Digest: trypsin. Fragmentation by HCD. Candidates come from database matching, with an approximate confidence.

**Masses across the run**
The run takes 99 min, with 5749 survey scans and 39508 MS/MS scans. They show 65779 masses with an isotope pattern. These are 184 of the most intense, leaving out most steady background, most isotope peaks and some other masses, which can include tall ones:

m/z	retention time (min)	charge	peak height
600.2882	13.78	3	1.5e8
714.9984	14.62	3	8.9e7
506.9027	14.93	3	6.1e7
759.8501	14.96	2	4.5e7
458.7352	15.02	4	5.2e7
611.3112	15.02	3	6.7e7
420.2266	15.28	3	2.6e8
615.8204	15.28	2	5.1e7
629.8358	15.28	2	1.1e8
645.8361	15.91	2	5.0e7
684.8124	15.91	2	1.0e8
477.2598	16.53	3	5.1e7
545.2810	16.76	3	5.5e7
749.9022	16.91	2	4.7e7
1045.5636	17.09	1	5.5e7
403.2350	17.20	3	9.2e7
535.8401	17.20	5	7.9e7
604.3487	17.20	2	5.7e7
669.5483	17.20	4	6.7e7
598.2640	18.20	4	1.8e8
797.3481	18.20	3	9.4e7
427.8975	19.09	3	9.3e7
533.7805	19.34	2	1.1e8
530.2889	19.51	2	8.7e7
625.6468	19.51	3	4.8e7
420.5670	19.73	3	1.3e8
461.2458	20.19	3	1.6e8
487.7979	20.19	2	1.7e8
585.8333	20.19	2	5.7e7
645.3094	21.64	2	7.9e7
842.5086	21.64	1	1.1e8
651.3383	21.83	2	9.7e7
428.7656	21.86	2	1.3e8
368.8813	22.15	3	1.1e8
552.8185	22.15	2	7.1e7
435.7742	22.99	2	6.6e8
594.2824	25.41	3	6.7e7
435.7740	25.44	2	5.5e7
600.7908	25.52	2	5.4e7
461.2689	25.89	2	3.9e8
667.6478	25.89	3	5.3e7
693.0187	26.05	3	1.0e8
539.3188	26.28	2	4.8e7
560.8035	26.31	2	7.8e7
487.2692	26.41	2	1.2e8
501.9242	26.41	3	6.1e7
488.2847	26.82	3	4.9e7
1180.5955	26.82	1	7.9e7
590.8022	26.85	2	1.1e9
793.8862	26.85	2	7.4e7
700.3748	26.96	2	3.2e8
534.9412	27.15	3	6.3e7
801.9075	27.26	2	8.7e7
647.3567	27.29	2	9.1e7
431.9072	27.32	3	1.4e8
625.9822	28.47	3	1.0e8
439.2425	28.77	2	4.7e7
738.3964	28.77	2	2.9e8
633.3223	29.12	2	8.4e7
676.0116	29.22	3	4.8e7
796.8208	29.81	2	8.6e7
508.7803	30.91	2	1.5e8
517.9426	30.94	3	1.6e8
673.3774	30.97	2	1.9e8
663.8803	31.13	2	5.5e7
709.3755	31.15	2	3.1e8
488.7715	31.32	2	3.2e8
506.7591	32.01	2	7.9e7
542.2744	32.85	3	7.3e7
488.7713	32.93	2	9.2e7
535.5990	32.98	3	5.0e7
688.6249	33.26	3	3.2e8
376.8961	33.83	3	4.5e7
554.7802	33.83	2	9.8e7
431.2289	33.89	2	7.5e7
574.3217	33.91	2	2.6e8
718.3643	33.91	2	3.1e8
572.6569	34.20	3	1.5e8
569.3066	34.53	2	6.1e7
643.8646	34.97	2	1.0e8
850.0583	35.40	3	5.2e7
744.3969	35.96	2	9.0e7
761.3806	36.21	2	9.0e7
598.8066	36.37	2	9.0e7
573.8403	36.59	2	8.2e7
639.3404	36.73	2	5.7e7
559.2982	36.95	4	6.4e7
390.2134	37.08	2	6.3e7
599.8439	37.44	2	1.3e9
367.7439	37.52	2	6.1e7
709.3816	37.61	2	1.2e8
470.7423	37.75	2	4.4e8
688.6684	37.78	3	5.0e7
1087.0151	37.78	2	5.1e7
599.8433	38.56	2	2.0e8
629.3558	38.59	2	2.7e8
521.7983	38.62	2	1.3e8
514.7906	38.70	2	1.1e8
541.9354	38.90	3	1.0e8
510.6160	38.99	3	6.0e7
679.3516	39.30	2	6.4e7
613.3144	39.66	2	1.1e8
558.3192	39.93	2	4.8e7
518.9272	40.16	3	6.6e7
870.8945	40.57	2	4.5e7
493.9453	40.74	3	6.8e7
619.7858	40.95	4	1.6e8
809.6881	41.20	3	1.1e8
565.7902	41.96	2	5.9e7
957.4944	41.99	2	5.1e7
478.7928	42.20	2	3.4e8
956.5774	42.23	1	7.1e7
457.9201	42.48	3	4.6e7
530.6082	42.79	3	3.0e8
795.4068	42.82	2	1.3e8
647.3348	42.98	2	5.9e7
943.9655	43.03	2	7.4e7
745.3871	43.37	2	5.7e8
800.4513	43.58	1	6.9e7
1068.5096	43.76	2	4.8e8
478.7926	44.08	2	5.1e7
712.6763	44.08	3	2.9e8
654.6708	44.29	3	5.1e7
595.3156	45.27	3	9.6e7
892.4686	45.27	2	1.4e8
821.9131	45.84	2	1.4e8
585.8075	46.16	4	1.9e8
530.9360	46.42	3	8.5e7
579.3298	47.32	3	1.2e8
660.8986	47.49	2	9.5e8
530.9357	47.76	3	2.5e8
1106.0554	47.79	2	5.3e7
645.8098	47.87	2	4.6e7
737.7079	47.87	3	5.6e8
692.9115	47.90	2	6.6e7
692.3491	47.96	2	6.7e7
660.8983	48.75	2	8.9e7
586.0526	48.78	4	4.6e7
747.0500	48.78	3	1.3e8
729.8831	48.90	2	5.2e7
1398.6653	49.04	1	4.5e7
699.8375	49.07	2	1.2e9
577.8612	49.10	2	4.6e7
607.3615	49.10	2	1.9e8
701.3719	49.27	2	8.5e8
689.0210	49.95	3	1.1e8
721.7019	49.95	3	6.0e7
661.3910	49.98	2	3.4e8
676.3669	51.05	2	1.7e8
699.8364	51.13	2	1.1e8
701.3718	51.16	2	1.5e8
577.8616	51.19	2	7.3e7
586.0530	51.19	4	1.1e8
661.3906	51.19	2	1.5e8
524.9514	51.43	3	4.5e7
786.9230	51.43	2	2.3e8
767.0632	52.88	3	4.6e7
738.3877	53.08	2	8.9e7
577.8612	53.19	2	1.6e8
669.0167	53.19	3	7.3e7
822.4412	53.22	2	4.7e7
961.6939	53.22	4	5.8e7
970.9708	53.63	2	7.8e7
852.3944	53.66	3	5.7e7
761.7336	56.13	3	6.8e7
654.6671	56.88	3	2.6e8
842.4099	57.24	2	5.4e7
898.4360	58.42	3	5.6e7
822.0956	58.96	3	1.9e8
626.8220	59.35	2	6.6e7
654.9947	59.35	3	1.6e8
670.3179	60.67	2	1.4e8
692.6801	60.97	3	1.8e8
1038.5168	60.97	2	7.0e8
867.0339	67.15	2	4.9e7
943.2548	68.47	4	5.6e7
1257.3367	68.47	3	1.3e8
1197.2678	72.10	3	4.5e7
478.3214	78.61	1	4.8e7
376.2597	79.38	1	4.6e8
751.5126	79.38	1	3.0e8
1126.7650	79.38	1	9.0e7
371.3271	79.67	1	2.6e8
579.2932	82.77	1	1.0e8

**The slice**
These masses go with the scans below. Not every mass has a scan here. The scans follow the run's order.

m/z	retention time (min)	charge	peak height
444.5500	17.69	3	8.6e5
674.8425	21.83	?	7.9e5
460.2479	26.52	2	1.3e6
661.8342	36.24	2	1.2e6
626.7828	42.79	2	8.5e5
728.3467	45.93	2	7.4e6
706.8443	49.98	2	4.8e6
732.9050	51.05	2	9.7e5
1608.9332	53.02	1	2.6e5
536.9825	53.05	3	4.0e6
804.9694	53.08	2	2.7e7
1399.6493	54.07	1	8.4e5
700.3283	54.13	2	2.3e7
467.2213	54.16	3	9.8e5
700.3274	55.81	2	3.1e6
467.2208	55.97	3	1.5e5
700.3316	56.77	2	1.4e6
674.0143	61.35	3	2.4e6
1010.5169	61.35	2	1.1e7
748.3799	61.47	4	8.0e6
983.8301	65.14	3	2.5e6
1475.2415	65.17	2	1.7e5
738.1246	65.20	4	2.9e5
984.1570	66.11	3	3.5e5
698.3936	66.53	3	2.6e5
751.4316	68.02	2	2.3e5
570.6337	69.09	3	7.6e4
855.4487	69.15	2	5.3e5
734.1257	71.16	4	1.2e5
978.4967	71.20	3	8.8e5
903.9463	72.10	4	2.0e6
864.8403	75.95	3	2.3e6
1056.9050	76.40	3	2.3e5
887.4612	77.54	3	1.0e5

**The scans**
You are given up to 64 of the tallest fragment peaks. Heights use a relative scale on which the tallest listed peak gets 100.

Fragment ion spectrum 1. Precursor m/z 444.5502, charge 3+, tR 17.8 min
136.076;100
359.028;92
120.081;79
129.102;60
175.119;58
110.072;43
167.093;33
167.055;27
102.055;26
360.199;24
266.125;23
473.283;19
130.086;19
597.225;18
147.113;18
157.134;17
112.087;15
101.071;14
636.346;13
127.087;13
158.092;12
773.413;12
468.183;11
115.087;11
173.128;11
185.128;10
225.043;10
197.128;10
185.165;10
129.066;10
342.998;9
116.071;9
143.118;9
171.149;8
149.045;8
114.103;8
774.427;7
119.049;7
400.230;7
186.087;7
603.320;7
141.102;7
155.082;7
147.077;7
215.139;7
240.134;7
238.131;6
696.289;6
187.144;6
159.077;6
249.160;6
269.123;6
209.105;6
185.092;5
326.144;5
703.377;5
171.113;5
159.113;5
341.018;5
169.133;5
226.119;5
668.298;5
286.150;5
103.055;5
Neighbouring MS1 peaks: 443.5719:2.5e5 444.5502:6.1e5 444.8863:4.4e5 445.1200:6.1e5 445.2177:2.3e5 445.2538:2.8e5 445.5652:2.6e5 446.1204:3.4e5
Best hit: H[Carbamidomethyl]ASDEVYLGQR
Match confidence: low, 55%
Other candidates: [Carbamidomethyl]-HASDEVYLGQR, very low, 15%; none of these, very low, 30%
Annotation, assuming the first:
101.071,imm(Q)
102.055,imm(E)
110.072,imm(H)
112.087,imm(R-NH3)
136.076,imm(Y)
158.092,y1-NH3
167.093,a1
175.119,y1
238.131,a2
266.125,b2
286.150,y2-NH3
360.199,y3
468.183,b4
473.283,y4
597.225,b5
636.346,y5
668.298,a6
696.289,b6

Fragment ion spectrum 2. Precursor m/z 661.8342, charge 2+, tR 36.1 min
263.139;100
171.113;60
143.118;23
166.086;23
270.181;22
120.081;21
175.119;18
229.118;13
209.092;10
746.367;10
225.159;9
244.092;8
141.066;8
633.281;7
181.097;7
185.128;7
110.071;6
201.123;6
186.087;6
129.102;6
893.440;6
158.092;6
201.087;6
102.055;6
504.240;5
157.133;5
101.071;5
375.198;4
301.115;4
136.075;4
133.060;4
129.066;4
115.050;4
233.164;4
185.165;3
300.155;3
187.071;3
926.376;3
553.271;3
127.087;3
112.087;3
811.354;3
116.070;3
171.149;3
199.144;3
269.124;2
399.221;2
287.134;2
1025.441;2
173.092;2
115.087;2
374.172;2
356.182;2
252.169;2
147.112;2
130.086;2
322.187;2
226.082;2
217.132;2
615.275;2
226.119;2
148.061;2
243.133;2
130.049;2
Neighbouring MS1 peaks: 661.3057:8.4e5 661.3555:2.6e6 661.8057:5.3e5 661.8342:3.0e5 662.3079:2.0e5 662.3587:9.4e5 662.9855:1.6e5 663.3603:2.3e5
Best hit: LAIVDEEGSSFR
Match confidence: fairly high, 90%
Annotation:
102.055,imm(E)
112.087,imm(R-NH3)
120.081,imm(F)
157.133,a2
158.092,y1-NH3
175.119,y1
185.128,b2
322.187,y2
553.271,y5
811.354,y7
926.376,y8
1025.441,y9
Likely co-fragmented peptide: GGADQFIEEAER (2+, m/z 661.31): b2 115.050, b3 186.087, b4 301.115, y3 375.198, y4 504.240, y5 633.281, y6 746.367

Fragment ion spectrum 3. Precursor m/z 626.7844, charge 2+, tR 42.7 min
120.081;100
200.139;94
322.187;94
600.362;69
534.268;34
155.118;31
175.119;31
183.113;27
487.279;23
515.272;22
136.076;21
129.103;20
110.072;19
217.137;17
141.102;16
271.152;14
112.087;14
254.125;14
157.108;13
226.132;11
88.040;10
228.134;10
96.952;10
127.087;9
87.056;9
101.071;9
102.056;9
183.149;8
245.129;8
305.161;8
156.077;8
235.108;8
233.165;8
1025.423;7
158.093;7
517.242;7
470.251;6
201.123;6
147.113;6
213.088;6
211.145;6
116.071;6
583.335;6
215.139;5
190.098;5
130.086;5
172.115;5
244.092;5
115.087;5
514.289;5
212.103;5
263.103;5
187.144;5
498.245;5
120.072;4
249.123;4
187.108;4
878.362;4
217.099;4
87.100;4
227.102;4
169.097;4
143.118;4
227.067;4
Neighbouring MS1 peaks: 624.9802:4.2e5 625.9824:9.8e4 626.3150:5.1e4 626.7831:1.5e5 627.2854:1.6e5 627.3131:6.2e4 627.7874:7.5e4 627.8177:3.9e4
Best hit: NIFDNDPDFR
Match confidence: high, 99%
Annotation:
87.056,a1
88.040,imm(D)
112.087,imm(R-NH3)
120.081,imm(F)
157.108,y1-H2O
158.093,y1-NH3
175.119,y1
200.139,a2
213.088,internal-DP
228.134,b2
235.108,internal-FD-CO
263.103,internal-FD
305.161,y2-NH3
322.187,y2
517.242,y4-NH3
534.268,y4
878.362,y7
1025.423,y8

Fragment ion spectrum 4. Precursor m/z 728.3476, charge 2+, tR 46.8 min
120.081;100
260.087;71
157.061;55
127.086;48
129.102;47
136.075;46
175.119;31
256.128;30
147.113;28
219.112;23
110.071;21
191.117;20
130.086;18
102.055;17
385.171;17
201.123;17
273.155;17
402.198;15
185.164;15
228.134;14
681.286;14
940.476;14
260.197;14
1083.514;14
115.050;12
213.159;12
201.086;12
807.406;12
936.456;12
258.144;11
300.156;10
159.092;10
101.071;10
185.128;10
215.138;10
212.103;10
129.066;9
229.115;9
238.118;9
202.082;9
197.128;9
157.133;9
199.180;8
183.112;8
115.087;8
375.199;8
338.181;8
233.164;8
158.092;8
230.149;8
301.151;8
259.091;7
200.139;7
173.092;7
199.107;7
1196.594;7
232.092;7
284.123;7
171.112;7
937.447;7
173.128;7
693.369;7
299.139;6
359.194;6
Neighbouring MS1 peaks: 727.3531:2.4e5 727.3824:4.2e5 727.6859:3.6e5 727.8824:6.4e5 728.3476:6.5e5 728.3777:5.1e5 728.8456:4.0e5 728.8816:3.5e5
Best hit: SD[Carbamidomethyl]LFENLQNYR
Match confidence: low, 45%
Other candidates: [Carbamidomethyl]-SDLFENLQNYR, very low, 25%; none of these, very low, 30%
Annotation, assuming the first:
101.071,imm(Q)
102.055,imm(E)
120.081,imm(F)
136.075,imm(Y)
158.092,y1-NH3
175.119,y1
232.092,a2
260.087,b2
338.181,y2
693.369,y5
807.406,y6
936.456,y7
1083.514,y8
1196.594,y9

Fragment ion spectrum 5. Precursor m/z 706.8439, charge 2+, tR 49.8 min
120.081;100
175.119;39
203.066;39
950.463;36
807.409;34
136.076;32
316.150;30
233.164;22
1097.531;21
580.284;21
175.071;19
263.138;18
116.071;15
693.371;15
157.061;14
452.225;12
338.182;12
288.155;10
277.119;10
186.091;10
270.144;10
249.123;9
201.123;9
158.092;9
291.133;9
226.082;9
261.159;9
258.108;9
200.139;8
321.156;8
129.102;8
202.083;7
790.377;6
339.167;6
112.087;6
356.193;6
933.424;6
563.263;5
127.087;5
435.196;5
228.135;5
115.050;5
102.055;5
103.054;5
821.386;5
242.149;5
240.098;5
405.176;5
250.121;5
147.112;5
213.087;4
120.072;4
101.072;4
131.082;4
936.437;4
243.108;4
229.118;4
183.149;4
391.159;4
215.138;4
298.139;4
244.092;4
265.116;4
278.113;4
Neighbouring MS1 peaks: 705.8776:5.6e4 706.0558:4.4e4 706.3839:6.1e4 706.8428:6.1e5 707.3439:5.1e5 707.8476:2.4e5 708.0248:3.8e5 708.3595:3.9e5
Best hit: SDLFE[Methyl]NLQNYR
Match confidence: fairly high, 90%
Annotation:
101.072,imm(Q)
112.087,imm(R-NH3)
120.081,imm(F)
136.076,imm(Y)
158.092,y1-NH3
175.071,a2
175.119,y1
200.139,internal-NL-CO
201.123,internal-DL-CO
203.066,b2
228.135,internal-NL
229.118,internal-DL
233.164,internal-LF-CO
240.098,internal-E[Methyl]N-H2O
242.149,internal-LQ
243.108,internal-QN
258.108,internal-E[Methyl]N
261.159,internal-LF
263.138,internal-FE[Methyl]-CO
278.113,internal-NY
288.155,a3
291.133,internal-FE[Methyl]
298.139,b3-H2O
316.150,b3
321.156,y2-NH3
338.182,y2
356.193,internal-NLQ
405.176,internal-FE[Methyl]N
435.196,y3-NH3
452.225,y3
580.284,y4
693.371,y5
790.377,y6-NH3
807.409,y6
950.463,y7
1097.531,y8

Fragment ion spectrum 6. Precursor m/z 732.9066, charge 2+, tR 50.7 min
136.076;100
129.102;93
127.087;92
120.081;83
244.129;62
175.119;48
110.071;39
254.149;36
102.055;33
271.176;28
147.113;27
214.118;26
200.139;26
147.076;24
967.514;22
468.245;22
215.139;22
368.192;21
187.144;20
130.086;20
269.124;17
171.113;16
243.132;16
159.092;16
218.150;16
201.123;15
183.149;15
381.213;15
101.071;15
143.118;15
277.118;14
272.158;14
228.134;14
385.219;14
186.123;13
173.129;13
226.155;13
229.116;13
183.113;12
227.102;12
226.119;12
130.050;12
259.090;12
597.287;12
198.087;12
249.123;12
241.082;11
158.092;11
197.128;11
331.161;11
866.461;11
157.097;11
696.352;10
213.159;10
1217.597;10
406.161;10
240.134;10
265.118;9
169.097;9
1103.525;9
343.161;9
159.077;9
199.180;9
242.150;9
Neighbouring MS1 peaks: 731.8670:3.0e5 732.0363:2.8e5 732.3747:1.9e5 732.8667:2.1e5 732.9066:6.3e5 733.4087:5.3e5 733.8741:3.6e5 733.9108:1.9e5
Best hit: [Carbamyl]-VKNITGLVESYAK
Match confidence: low, 55%
Other candidates: VK[Carbamyl]NITGLVESYAK, very low, 35%
Annotation, assuming the first:
102.055,imm(E)
129.102,y1-H2O
130.086,y1-NH3
136.076,imm(Y)
147.113,y1
200.139,y2-H2O
201.123,y2-NH3
218.150,y2
254.149,b2-NH3
271.176,b2
272.158,internal-ITG
368.192,b3-NH3
381.213,y3
385.219,b3
468.245,y4
597.287,y5
696.352,y6
866.461,y8
967.514,y9

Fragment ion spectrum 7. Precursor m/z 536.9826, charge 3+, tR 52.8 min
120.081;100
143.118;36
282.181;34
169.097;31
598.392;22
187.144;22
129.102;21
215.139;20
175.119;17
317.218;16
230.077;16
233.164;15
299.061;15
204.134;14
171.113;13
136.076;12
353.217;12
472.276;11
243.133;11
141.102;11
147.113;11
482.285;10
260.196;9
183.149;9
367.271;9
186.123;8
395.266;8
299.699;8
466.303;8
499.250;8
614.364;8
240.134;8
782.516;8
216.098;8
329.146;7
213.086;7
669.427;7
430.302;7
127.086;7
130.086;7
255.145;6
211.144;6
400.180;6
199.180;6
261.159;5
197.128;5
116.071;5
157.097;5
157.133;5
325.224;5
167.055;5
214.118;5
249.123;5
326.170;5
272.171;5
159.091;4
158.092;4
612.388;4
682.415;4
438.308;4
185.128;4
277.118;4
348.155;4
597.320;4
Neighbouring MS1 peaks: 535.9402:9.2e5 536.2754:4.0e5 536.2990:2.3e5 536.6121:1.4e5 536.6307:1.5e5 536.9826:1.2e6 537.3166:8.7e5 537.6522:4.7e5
Best hit: AVDNVNTIIAPALIGK
Match confidence: high, 98%
Annotation:
129.102,y1-H2O
130.086,y1-NH3
143.118,a2
147.113,y1
171.113,b2
186.123,y2-H2O
204.134,y2
240.134,internal-APA
282.181,internal-IAP
299.699,y6++
317.218,y3
329.146,internal-VDN
353.217,internal-IAPA
395.266,internal-IIAP
400.180,b4
430.302,y4
499.250,b5
598.392,y6
669.427,y7
782.516,y8

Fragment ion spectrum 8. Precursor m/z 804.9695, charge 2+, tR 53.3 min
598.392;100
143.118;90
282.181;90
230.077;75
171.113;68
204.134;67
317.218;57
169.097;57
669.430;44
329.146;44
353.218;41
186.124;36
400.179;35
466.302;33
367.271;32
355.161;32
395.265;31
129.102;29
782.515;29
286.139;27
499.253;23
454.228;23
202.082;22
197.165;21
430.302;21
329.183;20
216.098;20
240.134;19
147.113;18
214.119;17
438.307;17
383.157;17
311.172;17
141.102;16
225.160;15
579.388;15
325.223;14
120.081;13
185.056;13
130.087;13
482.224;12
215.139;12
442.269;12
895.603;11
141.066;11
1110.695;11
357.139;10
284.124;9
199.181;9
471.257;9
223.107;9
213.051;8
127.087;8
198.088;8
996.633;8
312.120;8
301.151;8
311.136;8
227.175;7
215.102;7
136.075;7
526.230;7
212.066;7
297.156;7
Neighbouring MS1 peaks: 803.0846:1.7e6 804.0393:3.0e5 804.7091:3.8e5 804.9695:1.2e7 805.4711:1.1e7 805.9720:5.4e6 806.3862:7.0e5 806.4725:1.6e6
The same neutral mass as scan 7, at another charge. Recurring here: that scan's b5, y1, y2, y3, y4, y6, y7 and y8.
Best hit: AVDNVNTIIAPALIGK
Match confidence: high, 99%
Annotation:
129.102,y1-H2O
130.087,y1-NH3
141.102,internal-AP-CO
143.118,a2
147.113,y1
169.097,internal-AP
171.113,b2
186.124,y2-H2O
198.088,internal-NT-H2O
199.181,internal-II-CO
202.082,internal-DN-CO
204.134,y2
214.119,internal-NV
215.102,internal-VD
215.139,internal-TI
216.098,internal-NT
227.175,internal-II
230.077,internal-DN
240.134,internal-APA
282.181,internal-IAP
286.139,b3
311.172,internal-NTI-H2O
317.218,y3
329.146,internal-VDN
329.183,internal-NTI
353.218,internal-IAPA
383.157,b4-NH3
395.265,internal-IIAP
400.179,b4
430.302,y4
442.269,internal-NTII
471.257,a5
482.224,b5-NH3
499.253,b5
598.392,y6
669.430,y7
782.515,y8
895.603,y9
1110.695,y11

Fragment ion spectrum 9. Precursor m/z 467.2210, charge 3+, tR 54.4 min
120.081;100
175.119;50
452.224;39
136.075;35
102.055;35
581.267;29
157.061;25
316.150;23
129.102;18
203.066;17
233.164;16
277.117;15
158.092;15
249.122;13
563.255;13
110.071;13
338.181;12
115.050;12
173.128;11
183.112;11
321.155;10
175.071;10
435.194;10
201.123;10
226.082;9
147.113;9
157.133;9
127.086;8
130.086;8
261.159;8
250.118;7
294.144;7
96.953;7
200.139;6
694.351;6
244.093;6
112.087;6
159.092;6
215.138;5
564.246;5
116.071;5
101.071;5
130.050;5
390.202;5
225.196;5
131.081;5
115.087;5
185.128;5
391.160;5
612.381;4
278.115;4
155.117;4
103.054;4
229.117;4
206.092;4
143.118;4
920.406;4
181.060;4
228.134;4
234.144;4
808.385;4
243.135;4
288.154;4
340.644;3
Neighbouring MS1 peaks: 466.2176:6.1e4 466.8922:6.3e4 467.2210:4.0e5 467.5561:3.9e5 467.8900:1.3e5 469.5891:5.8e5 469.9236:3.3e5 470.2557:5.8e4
Compared with scan 5, this peptide measures about 13.03 Da lighter. Recurring here: that scan's b2, b3, y1, y2 and y3.
Best hit: SDLFENLQ[Deamidated]NYR
Match confidence: high, 98%
Annotation:
102.055,imm(E)
112.087,imm(R-NH3)
120.081,imm(F)
136.075,imm(Y)
158.092,y1-NH3
175.071,a2
175.119,y1
200.139,internal-NL-CO
201.123,internal-DL-CO
203.066,b2
215.138,internal-LQ[Deamidated]-CO
226.082,internal-EN-H2O
228.134,internal-NL
229.117,internal-DL
233.164,internal-LF-CO
243.135,internal-LQ[Deamidated]
244.093,internal-EN
249.122,internal-FE-CO
250.118,internal-NY-CO
261.159,internal-LF
277.117,internal-FE
278.115,internal-NY
288.154,a3
316.150,b3
321.155,y2-NH3
338.181,y2
390.202,internal-LFE
391.160,internal-FEN
435.194,y3-NH3
452.224,y3
563.255,y4-H2O
564.246,y4-NH3
581.267,y4
694.351,y5
920.406,y7-NH3

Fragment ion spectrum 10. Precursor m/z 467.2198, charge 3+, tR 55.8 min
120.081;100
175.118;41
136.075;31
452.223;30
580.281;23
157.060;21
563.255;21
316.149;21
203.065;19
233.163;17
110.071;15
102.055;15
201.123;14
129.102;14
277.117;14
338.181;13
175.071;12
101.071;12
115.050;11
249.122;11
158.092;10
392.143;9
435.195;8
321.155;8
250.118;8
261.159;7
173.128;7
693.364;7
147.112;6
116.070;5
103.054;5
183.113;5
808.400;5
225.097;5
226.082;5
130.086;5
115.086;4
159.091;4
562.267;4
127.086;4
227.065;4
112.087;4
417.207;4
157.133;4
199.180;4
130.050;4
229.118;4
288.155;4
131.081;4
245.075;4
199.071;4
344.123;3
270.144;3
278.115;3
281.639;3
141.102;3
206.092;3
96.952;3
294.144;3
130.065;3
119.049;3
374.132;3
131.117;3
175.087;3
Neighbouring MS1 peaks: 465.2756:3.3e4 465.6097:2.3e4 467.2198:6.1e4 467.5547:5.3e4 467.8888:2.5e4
Same precursor as scan 9. A modification may sit on another residue here, which would move the fragments between the two sites. The peaks in common include scan 9's b2, b3, y1, y2 and y3.
Best hit: SDLFEN[Deamidated]LQNYR
Match confidence: high, 98%
Annotation:
101.071,imm(Q)
102.055,imm(E)
112.087,imm(R-NH3)
120.081,imm(F)
136.075,imm(Y)
158.092,y1-NH3
175.071,a2
175.118,y1
201.123,internal-DL-CO
203.065,b2
227.065,internal-EN[Deamidated]-H2O
229.118,internal-DL
233.163,internal-LF-CO
245.075,internal-EN[Deamidated]
249.122,internal-FE-CO
250.118,internal-NY-CO
261.159,internal-LF
277.117,internal-FE
278.115,internal-NY
288.155,a3
316.149,b3
321.155,y2-NH3
338.181,y2
374.132,internal-FEN[Deamidated]-H2O
392.143,internal-FEN[Deamidated]
435.195,y3-NH3
452.223,y3
562.267,y4-H2O
563.255,y4-NH3
580.281,y4
693.364,y5

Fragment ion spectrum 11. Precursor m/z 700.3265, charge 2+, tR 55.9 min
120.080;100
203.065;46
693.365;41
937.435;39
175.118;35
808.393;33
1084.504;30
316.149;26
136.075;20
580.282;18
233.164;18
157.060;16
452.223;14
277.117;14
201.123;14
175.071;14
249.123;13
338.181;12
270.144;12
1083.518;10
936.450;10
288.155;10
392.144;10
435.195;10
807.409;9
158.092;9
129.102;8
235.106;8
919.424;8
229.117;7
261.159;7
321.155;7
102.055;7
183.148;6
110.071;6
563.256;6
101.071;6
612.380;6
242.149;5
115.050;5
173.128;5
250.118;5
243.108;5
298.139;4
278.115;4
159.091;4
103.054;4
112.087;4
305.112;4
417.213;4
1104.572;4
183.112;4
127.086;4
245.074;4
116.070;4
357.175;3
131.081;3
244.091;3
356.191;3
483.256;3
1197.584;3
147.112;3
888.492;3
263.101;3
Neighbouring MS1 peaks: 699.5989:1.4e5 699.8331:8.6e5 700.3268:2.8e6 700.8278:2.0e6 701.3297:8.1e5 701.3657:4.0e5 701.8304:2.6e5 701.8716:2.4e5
Same neutral mass as scan 10, at another charge and at about the same time. The peaks in common include that scan's b2, b3, y1, y2, y3, y4 and y5.
Best hit: SDLFEN[Deamidated]LQNYR
Match confidence: high, 99%
Annotation:
101.071,imm(Q)
102.055,imm(E)
112.087,imm(R-NH3)
120.080,imm(F)
136.075,imm(Y)
158.092,y1-NH3
175.071,a2
175.118,y1
201.123,internal-DL-CO
203.065,b2
229.117,internal-DL
233.164,internal-LF-CO
242.149,internal-LQ
243.108,internal-QN
245.074,internal-EN[Deamidated]
249.123,internal-FE-CO
261.159,internal-LF
277.117,internal-FE
288.155,a3
298.139,b3-H2O
316.149,b3
321.155,y2-NH3
338.181,y2
356.191,internal-LQN
357.175,internal-N[Deamidated]LQ
392.144,internal-FEN[Deamidated]
435.195,y3-NH3
452.223,y3
563.256,y4-NH3
580.282,y4
693.365,y5
808.393,y6
919.424,y7-H2O
937.435,y7
1084.504,y8
1197.584,y9

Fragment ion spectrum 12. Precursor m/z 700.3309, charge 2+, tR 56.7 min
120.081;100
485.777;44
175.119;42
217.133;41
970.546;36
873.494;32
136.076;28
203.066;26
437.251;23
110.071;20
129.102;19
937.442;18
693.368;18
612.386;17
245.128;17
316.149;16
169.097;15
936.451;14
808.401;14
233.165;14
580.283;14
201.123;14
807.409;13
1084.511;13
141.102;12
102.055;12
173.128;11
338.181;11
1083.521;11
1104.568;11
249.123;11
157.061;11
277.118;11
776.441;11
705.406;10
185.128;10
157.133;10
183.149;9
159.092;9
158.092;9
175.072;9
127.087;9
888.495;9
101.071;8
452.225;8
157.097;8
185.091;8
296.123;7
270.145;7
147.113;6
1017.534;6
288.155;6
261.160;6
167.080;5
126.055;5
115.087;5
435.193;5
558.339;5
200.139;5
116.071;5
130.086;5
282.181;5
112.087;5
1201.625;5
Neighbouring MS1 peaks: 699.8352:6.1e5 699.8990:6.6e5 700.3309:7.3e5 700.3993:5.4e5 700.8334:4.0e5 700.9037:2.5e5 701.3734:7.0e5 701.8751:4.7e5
The same neutral mass as scan 9, in a different charge state, but 2 min later. A modification may sit on another residue here, which would move the fragments between the two sites. Recurring here: scan 9's b2, b3, y1, y2 and y3.
Best hit: SDLFEN[Deamidated]LQNYR
Match confidence: medium, 80%
Other candidates: SDLFENLQNYR isolated at M+1, very low, 10%
Annotation, assuming the first:
101.071,imm(Q)
102.055,imm(E)
112.087,imm(R-NH3)
120.081,imm(F)
136.076,imm(Y)
158.092,y1-NH3
175.072,a2
175.119,y1
203.066,b2
288.155,a3
316.149,b3
338.181,y2
435.193,y3-NH3
452.225,y3
580.283,y4
693.368,y5
808.401,y6
937.442,y7
1084.511,y8

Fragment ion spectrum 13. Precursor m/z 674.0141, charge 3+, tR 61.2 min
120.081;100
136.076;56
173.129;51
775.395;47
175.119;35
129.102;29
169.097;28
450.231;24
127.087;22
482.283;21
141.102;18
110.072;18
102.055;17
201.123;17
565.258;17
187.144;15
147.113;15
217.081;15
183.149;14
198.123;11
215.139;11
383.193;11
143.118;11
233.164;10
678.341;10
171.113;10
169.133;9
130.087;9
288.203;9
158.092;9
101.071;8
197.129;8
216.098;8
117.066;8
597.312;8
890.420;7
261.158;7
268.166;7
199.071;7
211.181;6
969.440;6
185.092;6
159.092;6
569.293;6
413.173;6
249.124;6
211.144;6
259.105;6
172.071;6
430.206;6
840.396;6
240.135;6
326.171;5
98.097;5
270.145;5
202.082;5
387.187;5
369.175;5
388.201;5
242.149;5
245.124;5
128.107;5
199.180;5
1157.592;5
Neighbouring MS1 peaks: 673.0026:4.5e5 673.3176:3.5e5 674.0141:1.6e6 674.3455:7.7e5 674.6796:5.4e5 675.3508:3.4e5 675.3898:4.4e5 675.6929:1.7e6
Best hit: SISELGIYPAVDPLDSTSR
Match confidence: fairly high, 90%
Annotation:
102.055,imm(E)
136.076,imm(Y)
158.092,y1-NH3
173.129,a2
175.119,y1
201.123,b2
245.124,y2-NH3
268.166,internal-PAV
270.145,b3-H2O
326.171,internal-DPL
383.193,internal-PAVD
387.187,internal-SELG
388.201,y7++
450.231,y4
565.258,y5
569.293,b6-H2O
678.341,y6
775.395,y7
890.420,y8

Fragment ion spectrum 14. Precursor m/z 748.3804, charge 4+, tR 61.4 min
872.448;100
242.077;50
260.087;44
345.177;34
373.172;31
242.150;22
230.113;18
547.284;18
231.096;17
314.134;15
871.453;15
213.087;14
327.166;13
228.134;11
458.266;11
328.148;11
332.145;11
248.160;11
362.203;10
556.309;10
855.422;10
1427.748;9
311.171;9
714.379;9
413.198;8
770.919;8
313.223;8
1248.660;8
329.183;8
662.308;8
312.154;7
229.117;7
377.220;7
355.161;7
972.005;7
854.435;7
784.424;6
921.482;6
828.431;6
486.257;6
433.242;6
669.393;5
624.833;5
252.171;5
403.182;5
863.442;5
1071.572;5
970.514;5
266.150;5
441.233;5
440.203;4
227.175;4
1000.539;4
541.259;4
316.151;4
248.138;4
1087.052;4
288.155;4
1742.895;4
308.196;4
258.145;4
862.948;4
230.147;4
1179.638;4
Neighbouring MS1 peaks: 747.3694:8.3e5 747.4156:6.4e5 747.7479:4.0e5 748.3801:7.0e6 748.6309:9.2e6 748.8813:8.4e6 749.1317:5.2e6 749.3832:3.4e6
Best hit: no peptide assigned

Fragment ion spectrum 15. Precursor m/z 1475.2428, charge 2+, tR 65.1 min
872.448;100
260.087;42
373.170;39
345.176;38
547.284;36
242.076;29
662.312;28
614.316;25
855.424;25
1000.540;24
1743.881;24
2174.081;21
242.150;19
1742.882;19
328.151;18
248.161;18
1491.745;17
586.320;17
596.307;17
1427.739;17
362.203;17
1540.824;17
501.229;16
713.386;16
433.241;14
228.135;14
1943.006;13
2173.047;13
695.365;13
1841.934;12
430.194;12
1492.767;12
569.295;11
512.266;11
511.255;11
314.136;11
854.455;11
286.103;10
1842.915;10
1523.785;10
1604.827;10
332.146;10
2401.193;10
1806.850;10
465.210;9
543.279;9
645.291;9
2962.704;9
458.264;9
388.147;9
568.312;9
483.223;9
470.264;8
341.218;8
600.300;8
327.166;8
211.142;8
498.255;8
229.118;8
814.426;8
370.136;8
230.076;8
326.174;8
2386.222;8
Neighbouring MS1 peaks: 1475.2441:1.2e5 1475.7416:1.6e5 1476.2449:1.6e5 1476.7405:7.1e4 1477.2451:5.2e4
Best hit: GSDILGAVTETVSDIGSSM[Oxidation]IKPIDNANTK
Match confidence: high, 98%
Annotation:
211.142,internal-PI
228.135,internal-GAV
229.118,internal-DI
230.076,internal-DN
242.076,b3-H2O
242.150,internal-LGA
248.161,y2
260.087,b3
314.136,internal-TET-H2O
326.174,internal-PID
332.146,internal-TET
341.218,internal-LGAV
345.176,y3-NH3
362.203,y3
373.170,b4
433.241,y4
511.255,internal-PIDNA
543.279,b6
547.284,y5
586.320,a7
596.307,b7-H2O
614.316,b7
645.291,y6-NH3
662.312,y6
695.365,b8-H2O
713.386,b8
814.426,b9
855.424,y8-NH3
872.448,y8
1000.540,y9
1491.745,y14
1540.824,y15-CH4SO
1604.827,y15
1742.882,y17-CH4SO
1743.881,y17-CH4SO isotope
1943.006,y19-CH4SO

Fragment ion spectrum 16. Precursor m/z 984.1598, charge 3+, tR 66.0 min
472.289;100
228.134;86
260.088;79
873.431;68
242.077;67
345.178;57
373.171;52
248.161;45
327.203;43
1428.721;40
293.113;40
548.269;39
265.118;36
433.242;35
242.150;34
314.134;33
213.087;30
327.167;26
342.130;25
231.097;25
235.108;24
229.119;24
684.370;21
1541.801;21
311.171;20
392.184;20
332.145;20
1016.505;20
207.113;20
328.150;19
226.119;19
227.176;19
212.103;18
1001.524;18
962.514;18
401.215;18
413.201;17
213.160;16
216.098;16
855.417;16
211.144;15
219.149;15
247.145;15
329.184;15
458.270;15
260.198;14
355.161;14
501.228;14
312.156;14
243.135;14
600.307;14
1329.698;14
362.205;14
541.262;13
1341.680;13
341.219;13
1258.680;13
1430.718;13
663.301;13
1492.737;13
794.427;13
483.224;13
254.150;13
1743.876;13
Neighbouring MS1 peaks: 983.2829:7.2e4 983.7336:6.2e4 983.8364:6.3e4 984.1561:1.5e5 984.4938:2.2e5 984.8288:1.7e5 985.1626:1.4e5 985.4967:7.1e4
Compared with scan 15, the neutral mass is about 0.99 Da heavier. Recurring here: scan 15's b3, b4, y2, y3 and y4. Shifted by that mass: scan 15's y5 to 548.269, y6 to 663.301, y8 to 873.431, y9 to 1001.524, y14 to 1492.737.
Best hit: GSDILGAVTETVSDIGSSM[Oxidation]IKPIDN[Deamidated]ANTK
Match confidence: fairly high, 90%
Annotation:
228.134,internal-GAV
242.077,b3-H2O
242.150,internal-LGA
248.161,y2
260.088,b3
314.134,internal-TET-H2O
329.184,internal-GAVT
332.145,internal-TET
341.219,internal-LGAV
345.178,y3-NH3
355.161,b4-H2O
362.205,y3
373.171,b4
433.242,y4
548.269,y5
663.301,y6
855.417,y8-H2O
873.431,y8
1001.524,y9
1492.737,y14
1743.876,y17-CH4SO

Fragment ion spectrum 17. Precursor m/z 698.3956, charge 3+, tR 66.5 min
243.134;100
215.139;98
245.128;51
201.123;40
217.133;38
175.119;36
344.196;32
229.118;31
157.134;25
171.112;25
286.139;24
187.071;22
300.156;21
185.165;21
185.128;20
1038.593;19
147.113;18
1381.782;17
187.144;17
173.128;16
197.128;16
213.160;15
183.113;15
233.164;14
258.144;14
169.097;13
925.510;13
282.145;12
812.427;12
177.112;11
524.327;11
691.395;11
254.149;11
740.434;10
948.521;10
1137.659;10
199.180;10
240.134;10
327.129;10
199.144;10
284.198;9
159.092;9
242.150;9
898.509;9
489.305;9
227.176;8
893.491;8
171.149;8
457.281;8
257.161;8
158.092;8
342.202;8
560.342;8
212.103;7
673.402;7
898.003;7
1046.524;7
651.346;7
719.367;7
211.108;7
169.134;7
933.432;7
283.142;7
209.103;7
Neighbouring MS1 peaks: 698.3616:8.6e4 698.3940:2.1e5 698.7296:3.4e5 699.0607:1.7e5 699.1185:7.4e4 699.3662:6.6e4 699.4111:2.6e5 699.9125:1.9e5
Best hit: LEVEGLAPFVLLDHATLQK
Match confidence: high, 99%
Annotation:
147.113,y1
215.139,a2
242.150,internal-GLA
243.134,b2
257.161,y2-H2O
258.144,y2-NH3
282.145,internal-EGL-H2O
286.139,internal-VEG
300.156,internal-EGL
342.202,b3
344.196,internal-PFV
457.281,internal-PFVL
489.305,y4
560.342,y5
691.395,y12++
812.427,y7
925.510,y8
1038.593,y9
1137.659,y10
1381.782,y12

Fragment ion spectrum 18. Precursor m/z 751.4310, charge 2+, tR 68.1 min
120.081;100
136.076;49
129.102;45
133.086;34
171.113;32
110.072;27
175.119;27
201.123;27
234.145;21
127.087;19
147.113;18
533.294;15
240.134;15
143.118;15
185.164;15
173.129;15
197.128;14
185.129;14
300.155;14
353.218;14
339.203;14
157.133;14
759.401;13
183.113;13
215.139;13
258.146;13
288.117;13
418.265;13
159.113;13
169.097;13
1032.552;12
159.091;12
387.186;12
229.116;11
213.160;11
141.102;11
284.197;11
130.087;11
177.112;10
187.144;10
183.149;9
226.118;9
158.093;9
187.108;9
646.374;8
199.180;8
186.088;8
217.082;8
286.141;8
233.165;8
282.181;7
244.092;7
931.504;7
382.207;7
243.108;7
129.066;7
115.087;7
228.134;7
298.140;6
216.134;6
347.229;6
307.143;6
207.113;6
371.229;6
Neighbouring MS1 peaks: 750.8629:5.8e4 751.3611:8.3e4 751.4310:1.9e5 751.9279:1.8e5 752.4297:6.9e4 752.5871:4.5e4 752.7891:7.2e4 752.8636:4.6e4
Best hit: LGLSVTDAVIDALSK
Match confidence: high, 99%
Annotation:
129.102,y1-H2O
130.087,y1-NH3
143.118,a2
147.113,y1
171.113,b2
216.134,y2-H2O
234.145,y2
240.134,internal-GLS-H2O
258.146,internal-GLS
284.197,b3
286.141,internal-DAV
288.117,internal-TDA
300.155,internal-IDA
347.229,y3
353.218,b4-H2O
371.229,b4
387.186,internal-VTDA
418.265,y4
533.294,y5
646.374,y6
931.504,y9
1032.552,y10

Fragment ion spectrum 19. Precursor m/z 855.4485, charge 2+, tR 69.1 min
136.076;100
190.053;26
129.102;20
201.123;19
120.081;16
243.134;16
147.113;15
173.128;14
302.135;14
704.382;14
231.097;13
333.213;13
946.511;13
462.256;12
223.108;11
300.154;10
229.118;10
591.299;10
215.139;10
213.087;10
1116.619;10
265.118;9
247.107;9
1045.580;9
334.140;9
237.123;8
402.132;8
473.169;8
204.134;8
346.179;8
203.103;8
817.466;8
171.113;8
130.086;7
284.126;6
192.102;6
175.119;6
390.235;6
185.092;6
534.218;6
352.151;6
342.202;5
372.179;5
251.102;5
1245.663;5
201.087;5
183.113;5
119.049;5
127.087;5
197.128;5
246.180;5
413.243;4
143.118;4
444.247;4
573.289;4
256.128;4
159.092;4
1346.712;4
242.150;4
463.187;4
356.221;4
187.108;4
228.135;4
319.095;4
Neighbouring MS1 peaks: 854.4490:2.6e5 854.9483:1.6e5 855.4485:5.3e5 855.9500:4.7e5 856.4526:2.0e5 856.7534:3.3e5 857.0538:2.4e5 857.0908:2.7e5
Best hit: LSYTEAVEILEESVK
Match confidence: high, 99%
Annotation:
129.102,y1-H2O
130.086,y1-NH3
136.076,imm(Y)
143.118,internal-AV-CO
147.113,y1
171.113,internal-AV
173.128,a2
183.113,b2-H2O
187.108,internal-SV
201.087,internal-EA
201.123,b2
203.103,internal-TE-CO
213.087,internal-TE-H2O
215.139,internal-EI-CO
223.108,internal-SY-CO
229.118,internal-VE
231.097,internal-TE
237.123,internal-YT-CO
243.134,internal-EI
246.180,y2
247.107,internal-YT-H2O
251.102,internal-SY
265.118,internal-YT
284.126,internal-TEA-H2O
300.154,internal-EAV
302.135,internal-TEA
333.213,y3
334.140,internal-SYT-H2O
342.202,internal-VEI
346.179,b3-H2O
352.151,internal-SYT
372.179,internal-LEE
444.247,y4-H2O
462.256,y4
573.289,y5-H2O
591.299,y5
704.382,y6
817.466,y7
946.511,y8
1045.580,y9
1116.619,y10
1245.663,y11
1346.712,y12

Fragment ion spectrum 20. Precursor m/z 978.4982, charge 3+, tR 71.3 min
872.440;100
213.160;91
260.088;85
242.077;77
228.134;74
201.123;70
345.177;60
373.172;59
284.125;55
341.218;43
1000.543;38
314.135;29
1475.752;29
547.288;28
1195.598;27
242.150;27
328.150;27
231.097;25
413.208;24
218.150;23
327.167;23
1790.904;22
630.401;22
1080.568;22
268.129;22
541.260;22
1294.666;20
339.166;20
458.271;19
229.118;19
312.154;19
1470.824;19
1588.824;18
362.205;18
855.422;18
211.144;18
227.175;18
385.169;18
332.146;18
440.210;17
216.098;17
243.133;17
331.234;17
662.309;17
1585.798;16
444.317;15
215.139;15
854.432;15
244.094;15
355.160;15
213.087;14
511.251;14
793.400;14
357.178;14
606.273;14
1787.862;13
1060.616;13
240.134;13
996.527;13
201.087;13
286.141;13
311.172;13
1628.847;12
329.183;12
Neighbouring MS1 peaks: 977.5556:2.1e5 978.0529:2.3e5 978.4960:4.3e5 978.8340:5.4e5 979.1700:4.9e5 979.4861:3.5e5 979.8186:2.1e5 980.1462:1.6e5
Against scan 15, this peptide measures about 16.00 Da lighter. The peaks in common include scan 15's b3, b4, y3, y5, y6, y8 and y9. Moved by the same mass: scan 15's y14 to 1475.752, y15 to 1588.824.
Best hit: GSDILGAVTETVSDIGSSMIKPIDNANTK
Match confidence: fairly high, 90%
Annotation:
228.134,internal-GAV
242.077,b3-H2O
242.150,internal-LGA
260.088,b3
286.141,internal-DIG
314.135,internal-TET-H2O
329.183,internal-GAVT
332.146,internal-TET
341.218,internal-LGAV
345.177,y3-NH3
355.160,b4-H2O
362.205,y3
373.172,b4
511.251,internal-PIDNA
547.288,y5
662.309,y6
854.432,y8-H2O
855.422,y8-NH3
872.440,y8
1000.543,y9
1475.752,y14
1588.824,y15
1790.904,y17
Likely co-fragmented peptide: VILPADEGVESTIWLLAK (2+, m/z 977.55): b2 213.160, y2 218.150, y3 331.234, y4 444.317, y5 630.401, y15 1628.847

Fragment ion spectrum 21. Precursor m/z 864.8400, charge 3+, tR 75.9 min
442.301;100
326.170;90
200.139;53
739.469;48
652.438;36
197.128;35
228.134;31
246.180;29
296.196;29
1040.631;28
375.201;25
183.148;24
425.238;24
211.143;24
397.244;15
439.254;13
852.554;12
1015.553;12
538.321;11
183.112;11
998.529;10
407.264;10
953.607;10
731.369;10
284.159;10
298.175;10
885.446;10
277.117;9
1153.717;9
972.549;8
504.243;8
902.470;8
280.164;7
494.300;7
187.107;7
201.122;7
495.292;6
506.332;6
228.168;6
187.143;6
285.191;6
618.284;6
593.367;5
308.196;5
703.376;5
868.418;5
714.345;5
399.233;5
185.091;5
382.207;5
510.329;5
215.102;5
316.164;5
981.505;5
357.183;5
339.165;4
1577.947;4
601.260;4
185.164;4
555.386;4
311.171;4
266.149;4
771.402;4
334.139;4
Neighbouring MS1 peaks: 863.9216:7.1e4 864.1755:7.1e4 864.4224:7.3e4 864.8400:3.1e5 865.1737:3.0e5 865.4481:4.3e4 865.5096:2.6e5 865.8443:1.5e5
Best hit: unknown

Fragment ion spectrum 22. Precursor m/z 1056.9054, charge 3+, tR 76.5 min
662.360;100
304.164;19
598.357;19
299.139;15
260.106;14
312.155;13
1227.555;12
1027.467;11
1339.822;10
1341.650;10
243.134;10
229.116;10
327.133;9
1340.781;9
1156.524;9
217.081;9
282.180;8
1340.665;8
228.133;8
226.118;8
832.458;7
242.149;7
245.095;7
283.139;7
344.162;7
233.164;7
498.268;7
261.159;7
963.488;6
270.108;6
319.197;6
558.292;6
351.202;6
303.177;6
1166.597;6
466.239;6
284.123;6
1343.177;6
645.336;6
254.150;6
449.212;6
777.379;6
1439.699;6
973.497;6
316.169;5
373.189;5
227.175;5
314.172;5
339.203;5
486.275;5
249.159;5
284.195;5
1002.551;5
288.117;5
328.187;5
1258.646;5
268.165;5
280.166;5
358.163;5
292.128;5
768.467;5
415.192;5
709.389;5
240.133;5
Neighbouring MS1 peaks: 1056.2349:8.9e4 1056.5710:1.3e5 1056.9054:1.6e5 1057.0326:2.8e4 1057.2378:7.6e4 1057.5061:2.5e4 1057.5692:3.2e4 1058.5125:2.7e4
Best hit: GVFINPAFIEPFGLTLIEAAAYGLPM[Oxidation]VATK isolated at M+2
Match confidence: very low, 30%
Other candidates: none of these, medium, 70%
Annotation:
268.165,internal-GLP
283.139,internal-NPA
292.128,internal-AYG
304.164,b3
314.172,internal-IEA
319.197,y3
344.162,internal-PM[Oxidation]V
498.268,y9++
558.292,internal-PAFIE
598.357,y6-CH4SO
645.336,y6-NH3
662.360,y6
832.458,y8

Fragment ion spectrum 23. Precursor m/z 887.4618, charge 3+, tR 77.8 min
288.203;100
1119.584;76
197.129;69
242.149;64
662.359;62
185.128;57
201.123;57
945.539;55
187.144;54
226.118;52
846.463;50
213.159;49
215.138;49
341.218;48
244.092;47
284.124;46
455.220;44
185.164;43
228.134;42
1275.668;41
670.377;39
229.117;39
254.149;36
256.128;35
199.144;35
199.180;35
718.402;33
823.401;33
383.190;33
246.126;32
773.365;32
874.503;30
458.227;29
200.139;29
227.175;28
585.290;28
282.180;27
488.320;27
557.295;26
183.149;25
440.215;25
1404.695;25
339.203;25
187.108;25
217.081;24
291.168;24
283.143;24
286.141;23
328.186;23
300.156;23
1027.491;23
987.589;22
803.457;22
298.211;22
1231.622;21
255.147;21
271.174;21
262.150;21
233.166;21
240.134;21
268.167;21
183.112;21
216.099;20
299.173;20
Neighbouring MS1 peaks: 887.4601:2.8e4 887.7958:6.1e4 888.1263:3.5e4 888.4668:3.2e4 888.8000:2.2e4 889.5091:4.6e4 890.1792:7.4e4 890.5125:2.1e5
Best hit: ITDGALVVVDC[Carbamidomethyl]IEGVC[Propionamide]VQTETVLR
Match confidence: low, 40%
Other candidates: none of these, low, 60%
Annotation:
187.144,a2
197.129,b2-H2O
215.138,b2
242.149,internal-GAL
244.092,internal-DGA
271.174,y2-NH3
286.141,internal-EGV
288.203,y2
298.211,internal-VVV
300.156,internal-IEG
341.218,internal-GALV
440.215,b5-H2O
458.227,b5
488.320,y4
670.377,b7
718.402,y6
846.463,y7
945.539,y8
1119.584,y9
1275.668,y11
1404.695,y12

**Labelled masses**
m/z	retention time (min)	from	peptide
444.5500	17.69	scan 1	H[Carbamidomethyl]ASDEVYLGQR (uncertain)
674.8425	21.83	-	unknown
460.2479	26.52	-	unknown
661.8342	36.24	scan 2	LAIVDEEGSSFR
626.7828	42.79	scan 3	NIFDNDPDFR
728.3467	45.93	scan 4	SD[Carbamidomethyl]LFENLQNYR (only a guess)
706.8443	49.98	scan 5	SDLFE[Methyl]NLQNYR
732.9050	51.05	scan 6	[Carbamyl]-VKNITGLVESYAK (site uncertain)
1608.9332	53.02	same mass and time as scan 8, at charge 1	AVDNVNTIIAPALIGK
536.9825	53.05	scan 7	AVDNVNTIIAPALIGK
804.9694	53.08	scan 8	AVDNVNTIIAPALIGK
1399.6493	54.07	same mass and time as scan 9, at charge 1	SDLFENLQ[Deamidated]NYR
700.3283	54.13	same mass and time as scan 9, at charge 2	SDLFENLQ[Deamidated]NYR
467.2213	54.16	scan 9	SDLFENLQ[Deamidated]NYR
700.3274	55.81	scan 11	SDLFEN[Deamidated]LQNYR
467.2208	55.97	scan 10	SDLFEN[Deamidated]LQNYR
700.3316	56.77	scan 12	SDLFEN[Deamidated]LQNYR (uncertain)
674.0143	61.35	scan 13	SISELGIYPAVDPLDSTSR
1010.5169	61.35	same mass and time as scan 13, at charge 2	SISELGIYPAVDPLDSTSR
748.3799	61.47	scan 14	unknown
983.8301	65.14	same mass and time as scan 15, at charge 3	GSDILGAVTETVSDIGSSM[Oxidation]IKPIDNANTK
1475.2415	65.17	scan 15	GSDILGAVTETVSDIGSSM[Oxidation]IKPIDNANTK
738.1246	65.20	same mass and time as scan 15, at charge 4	GSDILGAVTETVSDIGSSM[Oxidation]IKPIDNANTK
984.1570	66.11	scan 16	GSDILGAVTETVSDIGSSM[Oxidation]IKPIDN[Deamidated]ANTK
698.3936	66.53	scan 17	LEVEGLAPFVLLDHATLQK
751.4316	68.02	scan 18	LGLSVTDAVIDALSK
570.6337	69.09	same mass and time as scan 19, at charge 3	LSYTEAVEILEESVK
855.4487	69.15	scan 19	LSYTEAVEILEESVK
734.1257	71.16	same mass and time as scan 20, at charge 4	GSDILGAVTETVSDIGSSMIKPIDNANTK
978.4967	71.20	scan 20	GSDILGAVTETVSDIGSSMIKPIDNANTK
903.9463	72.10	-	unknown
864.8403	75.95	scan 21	unknown
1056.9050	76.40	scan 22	GVFINPAFIEPFGLTLIEAAAYGLPM[Oxidation]VATK isolated at M+2 (only a guess)
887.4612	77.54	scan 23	ITDGALVVVDC[Carbamidomethyl]IEGVC[Propionamide]VQTETVLR (only a guess)